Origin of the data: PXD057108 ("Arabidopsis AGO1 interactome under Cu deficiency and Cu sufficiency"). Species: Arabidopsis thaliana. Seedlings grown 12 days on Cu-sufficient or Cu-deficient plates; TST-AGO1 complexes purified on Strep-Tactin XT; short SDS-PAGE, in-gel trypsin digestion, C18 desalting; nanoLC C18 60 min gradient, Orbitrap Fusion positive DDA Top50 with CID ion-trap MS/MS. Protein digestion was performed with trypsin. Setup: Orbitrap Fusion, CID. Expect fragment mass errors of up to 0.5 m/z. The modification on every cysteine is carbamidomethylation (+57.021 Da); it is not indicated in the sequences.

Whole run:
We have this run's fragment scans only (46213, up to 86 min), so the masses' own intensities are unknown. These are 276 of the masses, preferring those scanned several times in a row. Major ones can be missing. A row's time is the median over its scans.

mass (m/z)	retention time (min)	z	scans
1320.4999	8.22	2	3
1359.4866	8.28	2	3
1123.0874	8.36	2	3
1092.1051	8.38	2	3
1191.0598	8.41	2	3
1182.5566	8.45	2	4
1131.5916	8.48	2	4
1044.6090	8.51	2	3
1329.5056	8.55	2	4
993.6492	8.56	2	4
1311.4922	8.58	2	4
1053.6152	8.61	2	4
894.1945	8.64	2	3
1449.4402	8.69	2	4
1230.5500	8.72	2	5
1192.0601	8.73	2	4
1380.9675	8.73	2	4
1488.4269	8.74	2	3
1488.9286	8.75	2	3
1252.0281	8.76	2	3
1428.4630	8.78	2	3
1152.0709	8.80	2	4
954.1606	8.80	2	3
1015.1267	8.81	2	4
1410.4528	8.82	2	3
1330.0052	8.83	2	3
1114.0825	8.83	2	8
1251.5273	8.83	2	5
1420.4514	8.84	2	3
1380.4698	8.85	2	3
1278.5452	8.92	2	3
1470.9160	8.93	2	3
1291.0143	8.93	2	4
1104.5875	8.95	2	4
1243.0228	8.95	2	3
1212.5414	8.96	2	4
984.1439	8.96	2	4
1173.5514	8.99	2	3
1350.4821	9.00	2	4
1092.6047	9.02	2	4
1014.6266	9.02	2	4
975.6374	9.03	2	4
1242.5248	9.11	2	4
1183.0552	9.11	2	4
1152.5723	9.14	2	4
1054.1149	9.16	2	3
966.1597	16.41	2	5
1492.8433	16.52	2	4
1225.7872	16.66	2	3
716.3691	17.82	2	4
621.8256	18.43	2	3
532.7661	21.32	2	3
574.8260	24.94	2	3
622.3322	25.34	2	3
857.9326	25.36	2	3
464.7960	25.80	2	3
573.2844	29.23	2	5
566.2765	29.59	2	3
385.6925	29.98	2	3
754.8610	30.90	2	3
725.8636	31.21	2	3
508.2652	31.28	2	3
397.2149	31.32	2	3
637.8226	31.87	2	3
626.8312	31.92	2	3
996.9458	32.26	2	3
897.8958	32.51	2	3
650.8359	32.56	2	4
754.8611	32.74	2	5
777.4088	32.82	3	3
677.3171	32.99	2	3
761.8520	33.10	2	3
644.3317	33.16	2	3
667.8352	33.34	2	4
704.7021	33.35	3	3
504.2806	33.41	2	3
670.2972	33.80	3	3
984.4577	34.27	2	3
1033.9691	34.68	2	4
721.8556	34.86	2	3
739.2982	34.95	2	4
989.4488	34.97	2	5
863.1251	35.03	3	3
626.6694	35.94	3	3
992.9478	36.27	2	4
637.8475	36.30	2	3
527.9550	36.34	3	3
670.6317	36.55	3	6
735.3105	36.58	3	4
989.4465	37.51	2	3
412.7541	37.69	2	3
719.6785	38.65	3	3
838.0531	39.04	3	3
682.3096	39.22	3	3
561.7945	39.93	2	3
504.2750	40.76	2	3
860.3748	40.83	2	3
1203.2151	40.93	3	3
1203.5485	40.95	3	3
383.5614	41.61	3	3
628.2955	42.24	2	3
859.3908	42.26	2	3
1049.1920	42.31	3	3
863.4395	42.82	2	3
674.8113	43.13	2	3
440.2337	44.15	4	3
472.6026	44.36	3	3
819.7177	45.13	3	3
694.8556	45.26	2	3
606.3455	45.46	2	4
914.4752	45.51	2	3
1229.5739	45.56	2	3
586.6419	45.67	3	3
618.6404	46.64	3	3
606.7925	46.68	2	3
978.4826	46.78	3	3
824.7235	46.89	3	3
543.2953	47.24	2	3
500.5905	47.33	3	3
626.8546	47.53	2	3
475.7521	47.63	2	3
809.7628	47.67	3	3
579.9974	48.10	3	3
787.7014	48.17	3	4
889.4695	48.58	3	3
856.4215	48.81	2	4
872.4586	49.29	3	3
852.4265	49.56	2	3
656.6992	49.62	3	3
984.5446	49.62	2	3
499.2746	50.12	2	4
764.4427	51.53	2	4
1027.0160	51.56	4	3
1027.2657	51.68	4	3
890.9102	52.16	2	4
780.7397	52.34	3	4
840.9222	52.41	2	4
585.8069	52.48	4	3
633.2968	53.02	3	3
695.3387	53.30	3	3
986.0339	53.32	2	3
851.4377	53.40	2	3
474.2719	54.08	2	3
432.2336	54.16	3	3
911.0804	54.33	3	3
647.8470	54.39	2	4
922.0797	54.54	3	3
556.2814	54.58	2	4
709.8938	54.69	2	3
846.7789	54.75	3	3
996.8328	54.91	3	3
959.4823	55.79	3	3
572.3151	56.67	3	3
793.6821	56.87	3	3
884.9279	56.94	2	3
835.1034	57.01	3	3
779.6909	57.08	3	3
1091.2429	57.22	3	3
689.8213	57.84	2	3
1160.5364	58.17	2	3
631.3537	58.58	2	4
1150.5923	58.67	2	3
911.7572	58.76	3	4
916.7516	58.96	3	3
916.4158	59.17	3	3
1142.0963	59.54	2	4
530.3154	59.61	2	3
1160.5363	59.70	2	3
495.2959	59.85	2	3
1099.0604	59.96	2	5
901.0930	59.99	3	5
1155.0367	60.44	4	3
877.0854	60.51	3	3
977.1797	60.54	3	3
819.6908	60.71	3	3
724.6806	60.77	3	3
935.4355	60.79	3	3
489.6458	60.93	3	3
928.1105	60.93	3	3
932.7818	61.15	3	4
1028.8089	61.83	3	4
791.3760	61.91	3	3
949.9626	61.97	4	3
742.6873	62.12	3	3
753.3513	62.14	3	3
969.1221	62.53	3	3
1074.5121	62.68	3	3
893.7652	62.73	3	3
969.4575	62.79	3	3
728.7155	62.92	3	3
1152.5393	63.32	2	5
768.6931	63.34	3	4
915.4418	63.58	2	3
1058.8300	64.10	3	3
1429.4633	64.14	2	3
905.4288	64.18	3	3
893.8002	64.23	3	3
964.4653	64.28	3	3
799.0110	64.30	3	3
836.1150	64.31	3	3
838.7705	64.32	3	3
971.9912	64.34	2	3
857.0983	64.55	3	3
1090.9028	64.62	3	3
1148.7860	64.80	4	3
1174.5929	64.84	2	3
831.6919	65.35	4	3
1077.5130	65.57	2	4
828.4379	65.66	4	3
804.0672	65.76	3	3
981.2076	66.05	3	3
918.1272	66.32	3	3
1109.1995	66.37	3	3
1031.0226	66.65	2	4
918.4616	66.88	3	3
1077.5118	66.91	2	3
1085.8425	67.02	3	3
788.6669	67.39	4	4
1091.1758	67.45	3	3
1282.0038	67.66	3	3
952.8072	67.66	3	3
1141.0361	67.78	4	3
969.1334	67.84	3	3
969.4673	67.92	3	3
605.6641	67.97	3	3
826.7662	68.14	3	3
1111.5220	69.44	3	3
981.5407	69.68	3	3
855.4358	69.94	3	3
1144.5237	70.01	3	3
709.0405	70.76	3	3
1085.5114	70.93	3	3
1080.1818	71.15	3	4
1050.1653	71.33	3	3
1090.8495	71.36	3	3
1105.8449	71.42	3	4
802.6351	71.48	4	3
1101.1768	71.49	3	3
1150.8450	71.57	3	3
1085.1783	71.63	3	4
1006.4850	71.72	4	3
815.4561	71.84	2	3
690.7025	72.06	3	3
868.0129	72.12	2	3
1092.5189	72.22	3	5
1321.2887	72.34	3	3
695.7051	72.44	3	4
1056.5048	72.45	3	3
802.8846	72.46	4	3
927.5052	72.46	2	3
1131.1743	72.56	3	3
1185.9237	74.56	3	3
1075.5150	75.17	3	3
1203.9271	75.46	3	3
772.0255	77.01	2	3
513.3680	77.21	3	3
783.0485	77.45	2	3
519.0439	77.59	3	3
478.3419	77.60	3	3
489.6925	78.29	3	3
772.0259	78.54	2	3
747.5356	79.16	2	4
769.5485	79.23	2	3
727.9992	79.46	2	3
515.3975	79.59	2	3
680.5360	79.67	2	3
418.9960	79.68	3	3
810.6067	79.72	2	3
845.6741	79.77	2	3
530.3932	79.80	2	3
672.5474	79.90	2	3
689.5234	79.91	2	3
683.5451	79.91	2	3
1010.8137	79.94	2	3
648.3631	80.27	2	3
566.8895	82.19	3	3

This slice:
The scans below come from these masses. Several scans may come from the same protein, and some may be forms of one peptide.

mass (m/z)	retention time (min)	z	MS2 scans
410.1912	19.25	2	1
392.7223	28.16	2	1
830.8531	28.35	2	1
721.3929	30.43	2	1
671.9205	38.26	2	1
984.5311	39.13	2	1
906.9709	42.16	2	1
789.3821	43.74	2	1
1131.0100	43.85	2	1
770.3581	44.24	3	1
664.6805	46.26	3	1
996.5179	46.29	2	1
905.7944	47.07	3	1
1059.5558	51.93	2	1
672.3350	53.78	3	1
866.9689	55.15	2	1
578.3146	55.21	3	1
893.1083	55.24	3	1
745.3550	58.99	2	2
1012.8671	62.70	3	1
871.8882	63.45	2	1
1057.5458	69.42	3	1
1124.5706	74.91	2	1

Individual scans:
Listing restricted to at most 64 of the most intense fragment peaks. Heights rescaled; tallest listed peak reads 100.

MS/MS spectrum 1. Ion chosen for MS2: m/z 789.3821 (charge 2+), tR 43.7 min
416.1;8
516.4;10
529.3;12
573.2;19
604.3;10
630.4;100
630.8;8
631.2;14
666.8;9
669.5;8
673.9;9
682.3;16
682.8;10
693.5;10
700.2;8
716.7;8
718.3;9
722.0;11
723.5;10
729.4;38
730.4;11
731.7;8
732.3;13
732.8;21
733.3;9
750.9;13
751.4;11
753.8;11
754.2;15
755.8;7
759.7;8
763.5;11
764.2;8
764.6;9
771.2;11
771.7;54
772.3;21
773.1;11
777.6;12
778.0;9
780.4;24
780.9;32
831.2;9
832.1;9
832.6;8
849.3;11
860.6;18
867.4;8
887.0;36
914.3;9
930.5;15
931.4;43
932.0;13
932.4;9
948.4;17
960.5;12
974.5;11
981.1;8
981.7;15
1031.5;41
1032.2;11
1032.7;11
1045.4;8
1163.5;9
What each peak is:
| m/z | ion |
|---|---|
| 573.2 | y6 |
| 630.4 | y7 +G |
| 729.4 | y8 +V |
| 860.6 | y9 +M |
| 974.5 | y10 +N |
| 1031.5 | y11 +G |
| 682.3 | y14 2+ +NSM |
| 732.8 | y15 2+ +T |
| 416.1 | b4 |
| 604.3 | b6 +MG |
| 718.3 | b7 +N |
| 849.3 | b8 +M |
| 948.4 | b9 +V |
| 529.3 | b5-H2O |
| 700.2 | b7-H2O |
| 930.5 | b9-H2O |
| 931.4 | b9-NH3 |
| 1045.4 | b11-NH3 |
| 516.4 | y5 or y11 2+ |
| 780.4 | p-H2O 2+ |
| 730.4 | y8 13C |
Best candidate: ITNSMGNMVGGGNLGR
Estimated confidence: high, 99%
From: Probable NOT transcription complex subunit VIP2 (VIP2, Q9FPW4)

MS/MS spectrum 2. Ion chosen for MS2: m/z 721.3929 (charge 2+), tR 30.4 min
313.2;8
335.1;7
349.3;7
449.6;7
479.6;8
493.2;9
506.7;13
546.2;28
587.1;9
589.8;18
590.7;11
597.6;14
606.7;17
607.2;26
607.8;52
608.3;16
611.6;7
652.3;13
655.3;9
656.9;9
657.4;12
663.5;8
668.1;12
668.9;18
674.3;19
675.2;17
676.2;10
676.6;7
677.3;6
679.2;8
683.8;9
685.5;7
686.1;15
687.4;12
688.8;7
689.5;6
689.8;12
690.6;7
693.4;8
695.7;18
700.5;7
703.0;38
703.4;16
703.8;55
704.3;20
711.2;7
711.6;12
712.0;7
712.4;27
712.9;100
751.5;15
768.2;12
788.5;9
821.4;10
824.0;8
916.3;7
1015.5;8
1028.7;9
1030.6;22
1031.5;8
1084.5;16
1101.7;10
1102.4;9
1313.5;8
What each peak is:
| m/z | ion |
|---|---|
| 546.2 | y5 |
| 674.3 | y6 +K |
| 916.3 | y8 +EL |
| 1030.6 | y9 +N |
| 1101.7 | y10 +A |
| 607.8 | y11 2+ +L |
| 1313.5 | y12 +V |
| 655.3 | b7 |
| 1084.5 | y10-NH3 |
| 313.2 | a4 |
| 657.4 | y12 2+ or y6-NH3 |
| 712.4 | p-H2O 2+ |
| 1031.5 | y9 13C |
Best candidate: GAVLANELKNNGNK
Estimated confidence: high, 99%
From: a variant or close relative of Eukaryotic translation initiation factor 3 subunit D (TIF3D1, P56820)

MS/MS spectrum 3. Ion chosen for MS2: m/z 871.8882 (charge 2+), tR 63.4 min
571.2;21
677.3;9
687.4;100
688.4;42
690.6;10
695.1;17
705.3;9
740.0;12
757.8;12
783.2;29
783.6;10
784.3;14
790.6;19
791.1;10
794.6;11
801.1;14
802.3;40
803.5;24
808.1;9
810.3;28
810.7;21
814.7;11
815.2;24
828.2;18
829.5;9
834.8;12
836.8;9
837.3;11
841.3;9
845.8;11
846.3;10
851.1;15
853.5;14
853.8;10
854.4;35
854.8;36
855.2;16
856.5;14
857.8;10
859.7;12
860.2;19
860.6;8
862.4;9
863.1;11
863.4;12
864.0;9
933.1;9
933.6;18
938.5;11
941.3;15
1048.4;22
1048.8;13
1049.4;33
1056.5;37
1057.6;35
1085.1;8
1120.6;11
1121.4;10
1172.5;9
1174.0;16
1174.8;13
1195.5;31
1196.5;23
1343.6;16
What each peak is:
| m/z | ion |
|---|---|
| 687.4 | y6 |
| 802.3 | y7 +D |
| 933.6 | y8 +M |
| 1048.4 | y9 +D |
| 1195.5 | y10 +F |
| 695.1 | b6 |
| 810.3 | b7 +D |
| 941.3 | b8 +M |
| 1056.5 | b9 +D |
| 677.3 | b6-H2O |
| 863.1 | p-H2O 2+ |
| 688.4 | y6 13C |
| 1196.5 | y10 13C |
Best candidate: SPESFFDMDPSLQSR
Estimated confidence: fairly high, 90%
From: Decapping 5-like protein (DCP5-L, Q9FH77)

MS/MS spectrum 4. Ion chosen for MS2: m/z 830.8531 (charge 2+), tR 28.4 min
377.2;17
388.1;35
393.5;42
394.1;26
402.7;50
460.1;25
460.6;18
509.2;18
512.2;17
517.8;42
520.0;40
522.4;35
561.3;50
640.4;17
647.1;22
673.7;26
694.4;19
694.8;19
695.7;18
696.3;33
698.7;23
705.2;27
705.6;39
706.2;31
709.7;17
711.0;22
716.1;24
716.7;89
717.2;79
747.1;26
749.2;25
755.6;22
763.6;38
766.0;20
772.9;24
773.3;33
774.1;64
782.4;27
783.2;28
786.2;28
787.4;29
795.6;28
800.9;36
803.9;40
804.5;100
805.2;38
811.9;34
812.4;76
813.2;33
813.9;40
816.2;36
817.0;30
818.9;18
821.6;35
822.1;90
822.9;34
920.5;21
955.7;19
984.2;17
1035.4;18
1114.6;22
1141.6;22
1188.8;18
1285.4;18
What each peak is:
| m/z | ion |
|---|---|
| 520.0 | y5 |
| 804.5 | y7 +QR |
| 402.7 | y7 2+ |
| 460.1 | y8 2+ +D |
| 517.8 | y9 2+ +D |
| 705.6 | y13 2+ |
| 512.2 | b5 |
| 1285.4 | b12 |
| 786.2 | y7-H2O |
| 787.4 | y14 2+ or y7-NH3 |
| 822.1 | p-H2O 2+ |
Best candidate: SYGGFDDDQRGSNSR
Estimated confidence: high, 99%
From: Eukaryotic translation initiation factor 4B2 (EIF4B2, Q9SAD7)

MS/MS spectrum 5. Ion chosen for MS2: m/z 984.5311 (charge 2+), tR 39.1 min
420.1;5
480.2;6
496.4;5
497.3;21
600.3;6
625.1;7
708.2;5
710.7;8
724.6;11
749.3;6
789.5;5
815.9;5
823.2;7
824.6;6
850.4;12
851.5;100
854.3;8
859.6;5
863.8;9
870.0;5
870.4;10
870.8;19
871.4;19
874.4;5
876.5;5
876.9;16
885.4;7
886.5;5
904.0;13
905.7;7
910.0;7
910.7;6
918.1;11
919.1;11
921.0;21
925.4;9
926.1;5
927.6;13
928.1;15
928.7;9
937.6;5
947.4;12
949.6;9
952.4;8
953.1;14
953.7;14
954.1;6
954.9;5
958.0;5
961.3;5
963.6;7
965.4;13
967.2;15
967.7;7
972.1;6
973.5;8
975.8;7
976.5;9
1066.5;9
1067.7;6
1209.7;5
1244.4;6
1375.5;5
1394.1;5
What each peak is:
| m/z | ion |
|---|---|
| 497.3 | y4 |
| 724.6 | y6 +VK |
| 937.6 | y8 +NV |
| 1066.5 | y9 +E |
| 789.5 | y14 2+ |
| 876.9 | y16 2+ +SS |
| 1244.4 | b12 |
| 480.2 | y4-NH3 |
| 885.4 | b9-NH3 |
| 874.4 | a9 |
| 1067.7 | y9 13C |
Best candidate: SESSALNNVENVVKPRPK
Estimated confidence: high, 99%
From: Eukaryotic translation initiation factor 4B2 (EIF4B2, Q9SAD7)

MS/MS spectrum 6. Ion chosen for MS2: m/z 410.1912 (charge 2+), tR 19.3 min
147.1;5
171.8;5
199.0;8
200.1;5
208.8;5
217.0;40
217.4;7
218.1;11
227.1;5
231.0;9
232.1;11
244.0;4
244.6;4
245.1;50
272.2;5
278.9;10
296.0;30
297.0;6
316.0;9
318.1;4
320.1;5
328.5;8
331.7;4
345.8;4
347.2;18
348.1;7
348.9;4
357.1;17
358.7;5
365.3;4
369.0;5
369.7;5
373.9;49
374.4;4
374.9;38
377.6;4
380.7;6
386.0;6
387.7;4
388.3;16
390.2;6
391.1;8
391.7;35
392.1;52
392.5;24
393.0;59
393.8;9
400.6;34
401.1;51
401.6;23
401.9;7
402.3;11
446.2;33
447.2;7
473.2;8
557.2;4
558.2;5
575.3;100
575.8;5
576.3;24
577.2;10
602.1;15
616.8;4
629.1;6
What each peak is:
| m/z | ion |
|---|---|
| 147.1 | y1 +K |
| 218.1 | y2 +A |
| 347.2 | y3 +E |
| 446.2 | y4 +V |
| 575.3 | y5 +E |
| 245.1 | b2 +DE |
| 473.2 | b4 +EV |
| 602.1 | b5 +E |
| 557.2 | y5-H2O |
| 558.2 | y5-NH3 |
| 227.1 | b2-H2O |
| 217.0 | a2 |
| 401.1 | p-H2O 2+ |
| 447.2 | y4 13C |
Best candidate: DEEVEAK
Estimated confidence: high, 99%
From: Eukaryotic translation initiation factor 3 subunit D (TIF3D1, P56820)

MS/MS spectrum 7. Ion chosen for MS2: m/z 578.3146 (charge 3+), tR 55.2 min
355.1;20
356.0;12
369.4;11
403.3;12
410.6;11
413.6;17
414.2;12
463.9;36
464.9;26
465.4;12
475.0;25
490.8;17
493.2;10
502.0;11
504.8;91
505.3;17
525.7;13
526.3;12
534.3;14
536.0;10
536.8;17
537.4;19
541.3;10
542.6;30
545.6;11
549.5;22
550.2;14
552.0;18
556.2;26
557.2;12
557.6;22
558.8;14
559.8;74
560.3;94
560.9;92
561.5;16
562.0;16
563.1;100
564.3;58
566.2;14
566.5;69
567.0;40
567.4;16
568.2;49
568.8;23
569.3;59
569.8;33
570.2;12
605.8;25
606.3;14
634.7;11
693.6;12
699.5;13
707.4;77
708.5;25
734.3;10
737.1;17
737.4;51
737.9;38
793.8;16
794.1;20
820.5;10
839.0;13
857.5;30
What each peak is:
| m/z | ion |
|---|---|
| 505.3 | y4 |
| 606.3 | y5 +T |
| 707.4 | y6 +T |
| 820.5 | y7 +I |
| 569.3 | y11 2+ |
| 737.4 | b15 2+ |
| 794.1 | b16 2+ +L |
| 708.5 | y6 13C |
Best candidate: IQLGQGSAASITTNMLK
Estimated confidence: fairly high, 90%
From: Mitochondrial dicarboxylate/tricarboxylate transporter DTC (DTC, Q9C5M0)

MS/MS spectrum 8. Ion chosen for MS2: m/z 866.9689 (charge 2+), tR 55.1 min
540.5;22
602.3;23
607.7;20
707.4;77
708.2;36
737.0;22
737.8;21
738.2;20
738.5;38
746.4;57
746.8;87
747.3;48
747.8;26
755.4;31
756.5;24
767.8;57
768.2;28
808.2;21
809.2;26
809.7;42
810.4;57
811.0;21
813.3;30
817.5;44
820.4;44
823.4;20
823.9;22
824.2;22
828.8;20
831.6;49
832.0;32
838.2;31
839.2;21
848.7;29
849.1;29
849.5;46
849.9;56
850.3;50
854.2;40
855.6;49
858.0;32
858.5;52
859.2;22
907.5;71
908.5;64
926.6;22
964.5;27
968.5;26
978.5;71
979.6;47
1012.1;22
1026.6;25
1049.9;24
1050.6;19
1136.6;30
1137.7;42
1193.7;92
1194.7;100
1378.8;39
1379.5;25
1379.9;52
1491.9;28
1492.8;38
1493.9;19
What each peak is:
| m/z | ion |
|---|---|
| 707.4 | y6 |
| 820.4 | y7 +I |
| 907.5 | y8 +S |
| 978.5 | y9 +A |
| 1136.6 | y11 +SA |
| 1193.7 | y12 +G |
| 1378.8 | y14 +GQ |
| 1491.9 | y15 +L |
| 746.4 | y15 2+ |
| 810.4 | y16 2+ +Q |
| 540.5 | b5 |
| 755.4 | b8 +GSA |
| 1026.6 | b11 +ASI |
| 858.0 | p-H2O 2+ |
| 979.6 | y9 13C |
Best candidate: IQLGQGSAASITTNMLK
Estimated confidence: high, 99%
From: Mitochondrial dicarboxylate/tricarboxylate transporter DTC (DTC, Q9C5M0)

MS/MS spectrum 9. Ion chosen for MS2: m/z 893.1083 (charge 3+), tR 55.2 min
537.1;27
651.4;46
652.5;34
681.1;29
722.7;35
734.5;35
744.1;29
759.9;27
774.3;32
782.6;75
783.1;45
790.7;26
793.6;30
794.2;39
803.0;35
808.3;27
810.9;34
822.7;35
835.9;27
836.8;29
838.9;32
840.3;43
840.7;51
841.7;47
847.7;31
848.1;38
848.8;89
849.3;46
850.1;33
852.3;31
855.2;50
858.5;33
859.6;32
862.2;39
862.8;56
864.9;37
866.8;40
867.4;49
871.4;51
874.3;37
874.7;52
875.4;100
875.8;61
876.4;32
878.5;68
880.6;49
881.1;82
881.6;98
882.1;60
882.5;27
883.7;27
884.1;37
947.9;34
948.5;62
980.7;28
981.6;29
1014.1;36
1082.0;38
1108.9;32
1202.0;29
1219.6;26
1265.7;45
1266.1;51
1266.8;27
What each peak is:
| m/z | ion |
|---|---|
| 537.1 | y4 |
| 651.4 | y5 +N |
| 782.6 | y6 +M |
| 881.6 | y7 +V |
| 980.7 | y8 +V |
| 867.4 | b7 |
| 848.8 | b17 2+ |
| 947.9 | b19 2+ +VV |
| 1202.0 | b23 2+ |
| 1266.1 | b24 2+ +Q |
Best candidate: YETDKMVASGQVASTGAVVMNYVQK with an M+1 precursor
Estimated confidence: fairly high, 90%
From: Mitochondrial import receptor subunit TOM40-1 (TOM40-1, Q9LHE5)

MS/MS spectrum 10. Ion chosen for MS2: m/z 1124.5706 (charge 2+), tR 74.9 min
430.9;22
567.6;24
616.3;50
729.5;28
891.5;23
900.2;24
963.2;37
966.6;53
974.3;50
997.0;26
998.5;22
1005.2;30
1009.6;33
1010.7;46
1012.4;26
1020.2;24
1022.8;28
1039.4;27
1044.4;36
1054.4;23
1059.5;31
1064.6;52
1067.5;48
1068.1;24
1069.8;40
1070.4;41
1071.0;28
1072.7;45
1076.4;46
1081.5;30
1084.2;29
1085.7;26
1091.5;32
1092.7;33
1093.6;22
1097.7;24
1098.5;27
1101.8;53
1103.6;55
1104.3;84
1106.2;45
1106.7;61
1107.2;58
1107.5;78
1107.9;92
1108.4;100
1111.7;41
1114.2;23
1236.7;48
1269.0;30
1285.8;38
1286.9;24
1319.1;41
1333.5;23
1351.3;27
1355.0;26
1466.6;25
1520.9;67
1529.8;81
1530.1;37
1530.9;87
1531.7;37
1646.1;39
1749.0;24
What each peak is:
| m/z | ion |
|---|---|
| 616.3 | y5 |
| 729.5 | y6 +L |
| 1012.4 | y9 +LGL |
| 1285.8 | y11 +CL |
| 1529.8 | y13 +PF |
| 966.6 | y17 2+ |
| 963.2 | b9 |
| 1236.7 | b11 +CL |
| 1286.9 | y11 13C |
Best candidate: STQSEADPFCLLGLLDVLNR
Estimated confidence: fairly high, 90%
From: Probable NOT transcription complex subunit VIP2 (VIP2, Q9FPW4)

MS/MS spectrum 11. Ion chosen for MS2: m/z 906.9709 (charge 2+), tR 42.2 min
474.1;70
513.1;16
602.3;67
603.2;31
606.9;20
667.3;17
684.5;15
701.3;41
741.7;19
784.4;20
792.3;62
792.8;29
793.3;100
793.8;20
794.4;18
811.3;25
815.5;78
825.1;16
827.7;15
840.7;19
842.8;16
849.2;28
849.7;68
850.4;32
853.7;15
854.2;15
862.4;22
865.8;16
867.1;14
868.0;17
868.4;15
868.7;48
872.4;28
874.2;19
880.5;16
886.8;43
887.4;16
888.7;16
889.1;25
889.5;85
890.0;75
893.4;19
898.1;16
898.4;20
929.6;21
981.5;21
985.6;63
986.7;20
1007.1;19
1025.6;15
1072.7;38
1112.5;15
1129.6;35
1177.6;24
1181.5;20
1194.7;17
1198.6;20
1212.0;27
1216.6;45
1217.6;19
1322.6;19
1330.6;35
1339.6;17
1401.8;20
What each peak is:
| m/z | ion |
|---|---|
| 474.1 | y4 |
| 602.3 | y5 +Q |
| 701.3 | y6 +V |
| 815.5 | y7 +N |
| 985.6 | y9 +GL |
| 1072.7 | y10 +S |
| 1129.6 | y11 +G |
| 1216.6 | y12 +S |
| 1330.6 | y13 +N |
| 1401.8 | y14 +A |
| 850.4 | y17 2+ +NLA |
| 684.5 | b7 |
| 741.7 | b8 +G |
| 1112.5 | b12 |
| 1339.6 | b14 +VQ |
| 667.3 | b7-NH3 |
| 811.3 | b9-NH3 |
| 868.4 | b10-NH3 |
| 981.5 | b11-NH3 |
| 1194.7 | b13-NH3 |
| 898.1 | p-H2O 2+ |
| 603.2 | y5 13C |
| 986.7 | y9 13C |
| 1217.6 | y12 13C |
Best candidate: LNLAANSGSGLNVQGQNR
Estimated confidence: high, 99%
From: Probable NOT transcription complex subunit VIP2 (VIP2, Q9FPW4)

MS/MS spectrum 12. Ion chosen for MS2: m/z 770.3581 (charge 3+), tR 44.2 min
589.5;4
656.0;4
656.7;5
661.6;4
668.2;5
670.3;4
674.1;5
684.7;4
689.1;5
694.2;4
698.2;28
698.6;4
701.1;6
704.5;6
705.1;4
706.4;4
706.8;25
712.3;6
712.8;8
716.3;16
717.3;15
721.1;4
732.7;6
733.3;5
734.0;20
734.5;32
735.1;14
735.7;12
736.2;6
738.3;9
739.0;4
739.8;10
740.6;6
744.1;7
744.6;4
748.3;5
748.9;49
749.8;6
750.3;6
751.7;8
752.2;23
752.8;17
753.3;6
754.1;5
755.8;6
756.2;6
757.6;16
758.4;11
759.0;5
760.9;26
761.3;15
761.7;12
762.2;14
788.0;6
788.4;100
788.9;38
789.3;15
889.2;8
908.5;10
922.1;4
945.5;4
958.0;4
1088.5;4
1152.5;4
What each peak is:
| m/z | ion |
|---|---|
| 908.5 | y9 |
| 739.8 | y15 2+ |
| 788.4 | y16 2+ +P |
| 734.5 | b7 |
| 716.3 | b7-H2O |
Best candidate: NSSMNSIPSAGVQQPNGSFSSGR
Estimated confidence: low, 55%
From: Probable NOT transcription complex subunit VIP2 (VIP2, Q9FPW4), if the peptide is right

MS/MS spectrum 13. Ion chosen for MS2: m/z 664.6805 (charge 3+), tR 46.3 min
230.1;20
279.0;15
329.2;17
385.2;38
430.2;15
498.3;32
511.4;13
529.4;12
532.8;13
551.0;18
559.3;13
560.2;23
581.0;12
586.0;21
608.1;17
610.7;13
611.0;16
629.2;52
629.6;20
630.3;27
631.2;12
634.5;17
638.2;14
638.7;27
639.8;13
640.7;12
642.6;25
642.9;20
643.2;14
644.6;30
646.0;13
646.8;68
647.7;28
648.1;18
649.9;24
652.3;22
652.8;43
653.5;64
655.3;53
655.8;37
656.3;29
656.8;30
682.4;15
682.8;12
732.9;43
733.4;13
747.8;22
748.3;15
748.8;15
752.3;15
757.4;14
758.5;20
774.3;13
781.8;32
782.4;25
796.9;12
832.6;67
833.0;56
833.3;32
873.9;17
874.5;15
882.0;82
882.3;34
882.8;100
What each peak is:
| m/z | ion |
|---|---|
| 385.2 | y3 +PIR |
| 498.3 | y4 +I |
| 629.2 | y5 +M |
| 757.4 | y7 +GA |
| 781.8 | y14 2+ |
| 832.6 | y15 2+ +T |
| 882.0 | y16 2+ +V |
| 230.1 | b2 +TQ |
| 329.2 | b3 +V |
| 430.2 | b4 +T |
| 529.4 | b5 +V |
| 646.8 | b12 2+ |
| 747.8 | b14 2+ +AM |
| 682.4 | b13 2+ or y6-H2O |
Best candidate: TQVTVEYKNDGGAMIPIR
Estimated confidence: high, 99%
From: S-adenosylmethionine synthase 3 (METK3, Q9SJL8)

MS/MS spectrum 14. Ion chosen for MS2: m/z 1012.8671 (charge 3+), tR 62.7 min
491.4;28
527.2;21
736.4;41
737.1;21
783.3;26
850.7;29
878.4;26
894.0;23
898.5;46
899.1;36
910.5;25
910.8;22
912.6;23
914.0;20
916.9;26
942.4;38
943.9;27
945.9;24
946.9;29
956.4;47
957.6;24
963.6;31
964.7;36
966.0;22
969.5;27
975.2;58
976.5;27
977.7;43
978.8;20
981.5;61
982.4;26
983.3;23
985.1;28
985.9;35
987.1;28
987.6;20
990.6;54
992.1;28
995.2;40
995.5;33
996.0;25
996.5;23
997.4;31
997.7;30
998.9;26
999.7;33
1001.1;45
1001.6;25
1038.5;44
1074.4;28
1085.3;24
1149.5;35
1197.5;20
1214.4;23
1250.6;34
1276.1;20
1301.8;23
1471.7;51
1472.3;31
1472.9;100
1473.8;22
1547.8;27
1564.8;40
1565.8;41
What each peak is:
| m/z | ion |
|---|---|
| 910.5 | y8 |
| 981.5 | y9 +A |
| 491.4 | y9 2+ |
| 1471.7 | y13 |
| 736.4 | y13 2+ |
| 999.7 | y17 2+ |
| 1038.5 | b11 |
| 1564.8 | b15 |
| 783.3 | b15 2+ |
| 527.2 | b6-H2O |
| 982.4 | y9 13C |
| 1565.8 | b15 13C |
Best candidate: EGVSTAVSHGLWLNIPDYDAPTQLVKPK with an M+1 precursor
Estimated confidence: low, 55%
Alternative assignments: EGVSTAVSHGLWLN(deam)IPDYDAPTQLVKPK [very low, 5%]
From: UDP-arabinopyranose mutase 2 (RGP2, Q9LFW1) (or a close relative), if the peptide is right

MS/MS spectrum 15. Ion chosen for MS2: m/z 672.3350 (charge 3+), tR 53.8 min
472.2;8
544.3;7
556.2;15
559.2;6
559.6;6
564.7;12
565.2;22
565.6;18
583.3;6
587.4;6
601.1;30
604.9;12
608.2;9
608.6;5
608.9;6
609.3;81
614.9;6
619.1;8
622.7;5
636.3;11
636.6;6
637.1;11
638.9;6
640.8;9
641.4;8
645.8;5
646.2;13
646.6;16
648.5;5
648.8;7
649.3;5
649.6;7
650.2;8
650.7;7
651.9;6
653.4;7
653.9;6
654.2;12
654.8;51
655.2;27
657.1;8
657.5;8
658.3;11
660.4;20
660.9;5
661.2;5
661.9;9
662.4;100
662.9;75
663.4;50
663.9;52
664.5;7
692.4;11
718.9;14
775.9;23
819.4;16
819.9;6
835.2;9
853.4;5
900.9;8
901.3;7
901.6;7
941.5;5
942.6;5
What each peak is:
| m/z | ion |
|---|---|
| 662.4 | y11 2+ |
| 718.9 | y12 2+ +L |
| 775.9 | y13 2+ +N |
| 819.4 | y14 2+ +S |
| 692.4 | b6 |
Best candidate: VDYSNLPSPVPYEELHR
Estimated confidence: fairly high, 90%
From: Mitochondrial import receptor subunit TOM40-1 (TOM40-1, Q9LHE5)

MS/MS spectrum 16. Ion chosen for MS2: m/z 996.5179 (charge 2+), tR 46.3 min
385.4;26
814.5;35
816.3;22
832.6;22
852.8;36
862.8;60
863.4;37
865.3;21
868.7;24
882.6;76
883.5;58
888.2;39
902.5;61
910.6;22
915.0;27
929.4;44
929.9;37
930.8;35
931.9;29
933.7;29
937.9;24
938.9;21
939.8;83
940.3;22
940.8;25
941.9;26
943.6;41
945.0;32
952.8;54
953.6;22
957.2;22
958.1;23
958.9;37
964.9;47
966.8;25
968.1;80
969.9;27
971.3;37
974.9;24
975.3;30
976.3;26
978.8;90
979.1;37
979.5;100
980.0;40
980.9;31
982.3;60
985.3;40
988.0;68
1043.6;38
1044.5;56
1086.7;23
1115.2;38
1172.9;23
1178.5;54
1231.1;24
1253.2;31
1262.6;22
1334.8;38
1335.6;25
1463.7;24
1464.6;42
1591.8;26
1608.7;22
What each peak is:
| m/z | ion |
|---|---|
| 385.4 | y3 +PIR |
| 814.5 | y8 |
| 929.4 | y9 +D |
| 1043.6 | y10 +N |
| 1334.8 | y12 +YK |
| 1463.7 | y13 +E |
| 832.6 | y15 2+ +TV |
| 1178.5 | b10 |
Best candidate: TQVTVEYKNDGGAMIPIR
Estimated confidence: fairly high, 90%
From: S-adenosylmethionine synthase 3 (METK3, Q9SJL8)

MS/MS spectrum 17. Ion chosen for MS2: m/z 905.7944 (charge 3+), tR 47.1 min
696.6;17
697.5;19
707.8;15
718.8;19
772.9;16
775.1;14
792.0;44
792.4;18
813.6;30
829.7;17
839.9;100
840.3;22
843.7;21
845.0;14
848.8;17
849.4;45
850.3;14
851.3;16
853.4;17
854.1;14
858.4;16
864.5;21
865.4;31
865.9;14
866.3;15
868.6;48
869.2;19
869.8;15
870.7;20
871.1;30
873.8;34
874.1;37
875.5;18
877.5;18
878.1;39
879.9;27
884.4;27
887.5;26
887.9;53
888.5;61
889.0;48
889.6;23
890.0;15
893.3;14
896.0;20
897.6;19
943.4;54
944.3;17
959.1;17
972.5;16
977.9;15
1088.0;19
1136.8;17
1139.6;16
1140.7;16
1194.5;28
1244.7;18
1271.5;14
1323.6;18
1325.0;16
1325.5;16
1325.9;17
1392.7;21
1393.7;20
What each peak is:
| m/z | ion |
|---|---|
| 943.4 | y7 |
| 1139.6 | y9 +PV |
| 1323.6 | y11 +PS |
| 718.8 | y12 2+ +L |
| 1136.8 | y19 2+ |
| 1392.7 | b12 |
| 878.1 | b16-H2O 2+ |
| 944.3 | y7 13C |
| 1393.7 | b12 13C |
Best candidate: TKVDEKVDYSNLPSPVPYEELHR
Estimated confidence: fairly high, 90%
From: Mitochondrial import receptor subunit TOM40-1 (TOM40-1, Q9LHE5)

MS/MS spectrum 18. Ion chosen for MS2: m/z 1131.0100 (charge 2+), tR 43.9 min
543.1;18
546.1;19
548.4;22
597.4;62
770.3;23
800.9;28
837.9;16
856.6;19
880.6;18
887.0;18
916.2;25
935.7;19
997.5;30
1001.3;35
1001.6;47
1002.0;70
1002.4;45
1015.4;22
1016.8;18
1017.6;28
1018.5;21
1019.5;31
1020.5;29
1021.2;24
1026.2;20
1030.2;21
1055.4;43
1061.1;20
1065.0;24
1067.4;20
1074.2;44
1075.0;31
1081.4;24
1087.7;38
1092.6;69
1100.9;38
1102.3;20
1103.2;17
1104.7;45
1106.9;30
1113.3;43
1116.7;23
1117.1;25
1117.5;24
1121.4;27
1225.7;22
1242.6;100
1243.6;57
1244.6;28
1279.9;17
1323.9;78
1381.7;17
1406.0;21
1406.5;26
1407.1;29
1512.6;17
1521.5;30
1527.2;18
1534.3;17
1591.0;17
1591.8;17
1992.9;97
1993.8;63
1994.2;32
What each peak is:
| m/z | ion |
|---|---|
| 1242.6 | y11 |
| 1002.0 | y18 2+ |
| 543.1 | b5 |
| 856.6 | b8 +QGK |
| 1019.5 | b9 +Y |
| 1116.7 | b10 +P |
| 1243.6 | y11 13C |
Best candidate: MQPDAQGKYPYTGSLDCAMK
Estimated confidence: fairly high, 90%
From: Mitochondrial dicarboxylate/tricarboxylate transporter DTC (DTC, Q9C5M0)

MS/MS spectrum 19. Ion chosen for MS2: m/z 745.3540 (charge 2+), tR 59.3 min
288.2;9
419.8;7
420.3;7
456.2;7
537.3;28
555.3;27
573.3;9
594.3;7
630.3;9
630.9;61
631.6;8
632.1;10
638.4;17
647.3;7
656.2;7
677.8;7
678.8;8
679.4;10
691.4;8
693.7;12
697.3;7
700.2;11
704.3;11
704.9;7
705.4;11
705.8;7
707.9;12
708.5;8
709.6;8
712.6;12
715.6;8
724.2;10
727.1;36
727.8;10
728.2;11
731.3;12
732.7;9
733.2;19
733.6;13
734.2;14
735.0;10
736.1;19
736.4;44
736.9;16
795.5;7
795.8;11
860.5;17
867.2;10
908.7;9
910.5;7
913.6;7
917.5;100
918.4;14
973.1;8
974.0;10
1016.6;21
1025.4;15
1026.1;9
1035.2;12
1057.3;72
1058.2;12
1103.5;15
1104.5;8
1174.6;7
What each peak is:
| m/z | ion |
|---|---|
| 697.3 | y5 |
| 860.5 | y6 +Y |
| 917.5 | y7 +G |
| 1016.6 | y8 +V |
| 1103.5 | y9 +S |
| 638.4 | y11 2+ +TA |
| 573.3 | b6 |
| 630.3 | b7 +G |
| 456.2 | b5-H2O |
| 555.3 | b6-H2O |
| 288.2 | y2 or a3 |
| 736.4 | p-H2O 2+ |
| 918.4 | y7 13C |
| 1104.5 | y9 13C |
Best candidate: DVTASVGYDYMLR
Estimated confidence: high, 99%
From: Mitochondrial import receptor subunit TOM40-1 (TOM40-1, Q9LHE5)

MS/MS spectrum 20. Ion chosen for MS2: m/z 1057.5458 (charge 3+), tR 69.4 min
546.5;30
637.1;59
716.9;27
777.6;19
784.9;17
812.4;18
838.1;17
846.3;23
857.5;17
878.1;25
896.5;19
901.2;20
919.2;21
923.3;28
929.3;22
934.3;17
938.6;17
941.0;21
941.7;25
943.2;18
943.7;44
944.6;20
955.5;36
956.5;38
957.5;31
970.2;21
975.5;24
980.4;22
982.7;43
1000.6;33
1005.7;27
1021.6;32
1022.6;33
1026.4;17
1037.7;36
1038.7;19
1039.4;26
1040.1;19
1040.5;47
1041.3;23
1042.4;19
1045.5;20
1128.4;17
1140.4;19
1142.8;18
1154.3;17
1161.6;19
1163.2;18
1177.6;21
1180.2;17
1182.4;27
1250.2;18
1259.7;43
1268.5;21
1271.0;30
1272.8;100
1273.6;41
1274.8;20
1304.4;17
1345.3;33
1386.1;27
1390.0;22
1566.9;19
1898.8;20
What each peak is:
| m/z | ion |
|---|---|
| 546.5 | y5 |
| 1005.7 | y10 |
| 1272.8 | y13 +PGI |
| 637.1 | y13 2+ |
| 929.3 | y20 2+ |
| 1021.6 | y22 2+ +NA |
| 1182.4 | y25 2+ +FSS |
| 955.5 | b10 |
| 1140.4 | b25 2+ |
| 1250.2 | y27-H2O 2+ |
| 938.6 | b10-NH3 |
| 1566.9 | b17-H2O |
| 1304.4 | b29-H2O 2+ |
| 1386.1 | y14 or y30-NH3 2+ |
| 1273.6 | y13 13C |
Best candidate: GLNVVGNPGFSSNANGVGGSIPGILSTSAGLSNR
Estimated confidence: fairly high, 90%
From: Probable NOT transcription complex subunit VIP2 (VIP2, Q9FPW4)

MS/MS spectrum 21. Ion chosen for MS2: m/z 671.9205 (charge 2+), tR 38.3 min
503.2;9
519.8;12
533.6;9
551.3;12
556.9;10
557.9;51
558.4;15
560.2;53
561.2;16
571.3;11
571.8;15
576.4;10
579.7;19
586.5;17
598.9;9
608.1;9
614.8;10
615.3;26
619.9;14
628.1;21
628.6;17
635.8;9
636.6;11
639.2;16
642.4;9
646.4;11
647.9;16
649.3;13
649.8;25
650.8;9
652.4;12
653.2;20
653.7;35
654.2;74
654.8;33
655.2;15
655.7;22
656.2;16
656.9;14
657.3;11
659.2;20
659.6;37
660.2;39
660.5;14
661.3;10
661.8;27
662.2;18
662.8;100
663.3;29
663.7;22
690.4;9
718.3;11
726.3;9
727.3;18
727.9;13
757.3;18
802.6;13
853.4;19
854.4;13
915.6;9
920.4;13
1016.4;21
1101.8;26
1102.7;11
What each peak is:
| m/z | ion |
|---|---|
| 586.5 | y5 |
| 802.6 | y7 +TD |
| 915.6 | y8 +L |
| 1101.8 | y10 +AD |
| 642.4 | b6 |
| 757.3 | b7 +D |
| 662.8 | p-H2O 2+ |
| 1102.7 | y10 13C |
Best candidate: LKADLTDKLVVK
Estimated confidence: high, 98%
From: Mitochondrial import receptor subunit TOM40-1 (TOM40-1, Q9LHE5)

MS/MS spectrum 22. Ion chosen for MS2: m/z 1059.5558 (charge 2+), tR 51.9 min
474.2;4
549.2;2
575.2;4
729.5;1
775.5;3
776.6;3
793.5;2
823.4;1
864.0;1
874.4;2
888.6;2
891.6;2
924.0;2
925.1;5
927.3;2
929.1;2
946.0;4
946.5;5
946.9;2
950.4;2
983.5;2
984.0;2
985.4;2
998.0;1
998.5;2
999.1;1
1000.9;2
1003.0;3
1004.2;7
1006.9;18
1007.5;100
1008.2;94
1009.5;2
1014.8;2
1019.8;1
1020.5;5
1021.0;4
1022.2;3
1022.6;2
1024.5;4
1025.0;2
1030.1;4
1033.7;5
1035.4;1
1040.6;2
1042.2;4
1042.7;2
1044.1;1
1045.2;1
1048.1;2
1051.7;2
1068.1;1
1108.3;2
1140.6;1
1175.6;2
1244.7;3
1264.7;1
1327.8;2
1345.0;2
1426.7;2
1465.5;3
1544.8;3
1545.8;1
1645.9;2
What each peak is:
| m/z | ion |
|---|---|
| 474.2 | y4 |
| 575.2 | y5 +T |
| 775.5 | y7 +TV |
| 888.6 | y8 +I |
Best candidate: VGDIMTEENKLITVTPETK
Estimated confidence: fairly high, 90%
From: CBS domain-containing protein CBSX3, mitochondrial (CBSX3, Q9LEV3)

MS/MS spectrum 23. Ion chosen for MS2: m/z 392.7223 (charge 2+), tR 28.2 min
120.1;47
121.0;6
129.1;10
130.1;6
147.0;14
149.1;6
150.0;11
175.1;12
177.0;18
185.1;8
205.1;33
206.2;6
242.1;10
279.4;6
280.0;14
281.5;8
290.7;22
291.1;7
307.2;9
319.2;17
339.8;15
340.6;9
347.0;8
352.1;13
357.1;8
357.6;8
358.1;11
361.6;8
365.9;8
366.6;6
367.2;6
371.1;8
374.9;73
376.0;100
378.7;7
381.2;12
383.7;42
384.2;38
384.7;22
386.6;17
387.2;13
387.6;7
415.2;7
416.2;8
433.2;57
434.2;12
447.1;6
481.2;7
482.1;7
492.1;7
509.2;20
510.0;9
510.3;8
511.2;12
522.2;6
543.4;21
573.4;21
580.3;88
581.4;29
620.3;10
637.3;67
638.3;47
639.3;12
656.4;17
What each peak is:
| m/z | ion |
|---|---|
| 147.0 | y1 +K |
| 433.2 | y4 +GTK |
| 580.3 | y5 +F |
| 290.7 | y5 2+ |
| 637.3 | y6 +G |
| 319.2 | y6 2+ |
| 205.1 | b2 +FG |
| 352.1 | b3 +F |
| 129.1 | y1-H2O |
| 415.2 | y4-H2O |
| 416.2 | y4-NH3 |
| 177.0 | a2 |
| 620.3 | b6-H2O or y6-NH3 |
| 383.7 | p-H2O 2+ |
| 434.2 | y4 13C |
| 581.4 | y5 13C |
Best candidate: FGFGTKK
Estimated confidence: high, 99%
From: Chlorophyll a-b binding protein CP29.2, chloroplastic (LHCB4.2, Q9XF88)

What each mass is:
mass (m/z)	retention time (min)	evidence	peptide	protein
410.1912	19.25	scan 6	DEEVEAK	TIF3D1
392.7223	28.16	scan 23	FGFGTKK	LHCB4.2
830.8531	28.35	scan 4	SYGGFDDDQRGSNSR	EIF4B2
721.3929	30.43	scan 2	GAVLANELKNNGNK	a variant or close relative of TIF3D1
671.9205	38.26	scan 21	LKADLTDKLVVK	TOM40-1
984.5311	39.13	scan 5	SESSALNNVENVVKPRPK	EIF4B2
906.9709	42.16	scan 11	LNLAANSGSGLNVQGQNR	VIP2
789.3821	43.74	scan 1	ITNSMGNMVGGGNLGR	VIP2
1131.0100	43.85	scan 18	MQPDAQGKYPYTGSLDCAMK	DTC
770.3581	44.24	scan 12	NSSMNSIPSAGVQQPNGSFSSGR (uncertain)	VIP2, if the peptide is right
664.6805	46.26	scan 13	TQVTVEYKNDGGAMIPIR	METK3
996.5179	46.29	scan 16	TQVTVEYKNDGGAMIPIR	METK3
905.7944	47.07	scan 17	TKVDEKVDYSNLPSPVPYEELHR	TOM40-1
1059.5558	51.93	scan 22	VGDIMTEENKLITVTPETK	CBSX3
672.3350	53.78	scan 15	VDYSNLPSPVPYEELHR	TOM40-1
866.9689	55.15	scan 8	IQLGQGSAASITTNMLK	DTC
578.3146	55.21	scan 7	IQLGQGSAASITTNMLK	DTC
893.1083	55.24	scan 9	YETDKMVASGQVASTGAVVMNYVQK with an M+1 precursor	TOM40-1
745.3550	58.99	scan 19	DVTASVGYDYMLR	TOM40-1
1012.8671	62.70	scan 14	EGVSTAVSHGLWLNIPDYDAPTQLVKPK with an M+1 precursor (uncertain)	RGP2 (or a close relative), if the peptide is right
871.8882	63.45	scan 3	SPESFFDMDPSLQSR	DCP5-L
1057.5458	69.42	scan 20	GLNVVGNPGFSSNANGVGGSIPGILSTSAGLSNR	VIP2
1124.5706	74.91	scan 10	STQSEADPFCLLGLLDVLNR	VIP2

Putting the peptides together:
- Scans 1, 10, 11 and 20: 4 peptides of Probable NOT transcription complex subunit VIP2 (VIP2, Q9FPW4). These scans cover residues 117-150, 169-184, 200-217 and 437-456 of its 614 residues. Scan 12 may belong here too.
- Scans 2 and 6: 2 peptides of Eukaryotic translation initiation factor 3 subunit D (TIF3D1, P56820) or of its close relatives.
- Scans 4 and 5: 2 peptides of Eukaryotic translation initiation factor 4B2 (EIF4B2, Q9SAD7). These scans cover residues 136-150 and 345-362 of its 549 residues.
- Scans 7, 8 and 18: 2 peptides of Mitochondrial dicarboxylate/tricarboxylate transporter DTC (DTC, Q9C5M0). These scans cover residues 42-58 and 235-254 of its 298 residues.
- Scans 9, 15, 17, 19 and 21: 5 peptides of Mitochondrial import receptor subunit TOM40-1 (TOM40-1, Q9LHE5). These scans cover residues 17-39, 121-132, 204-228 and 247-259 of its 309 residues.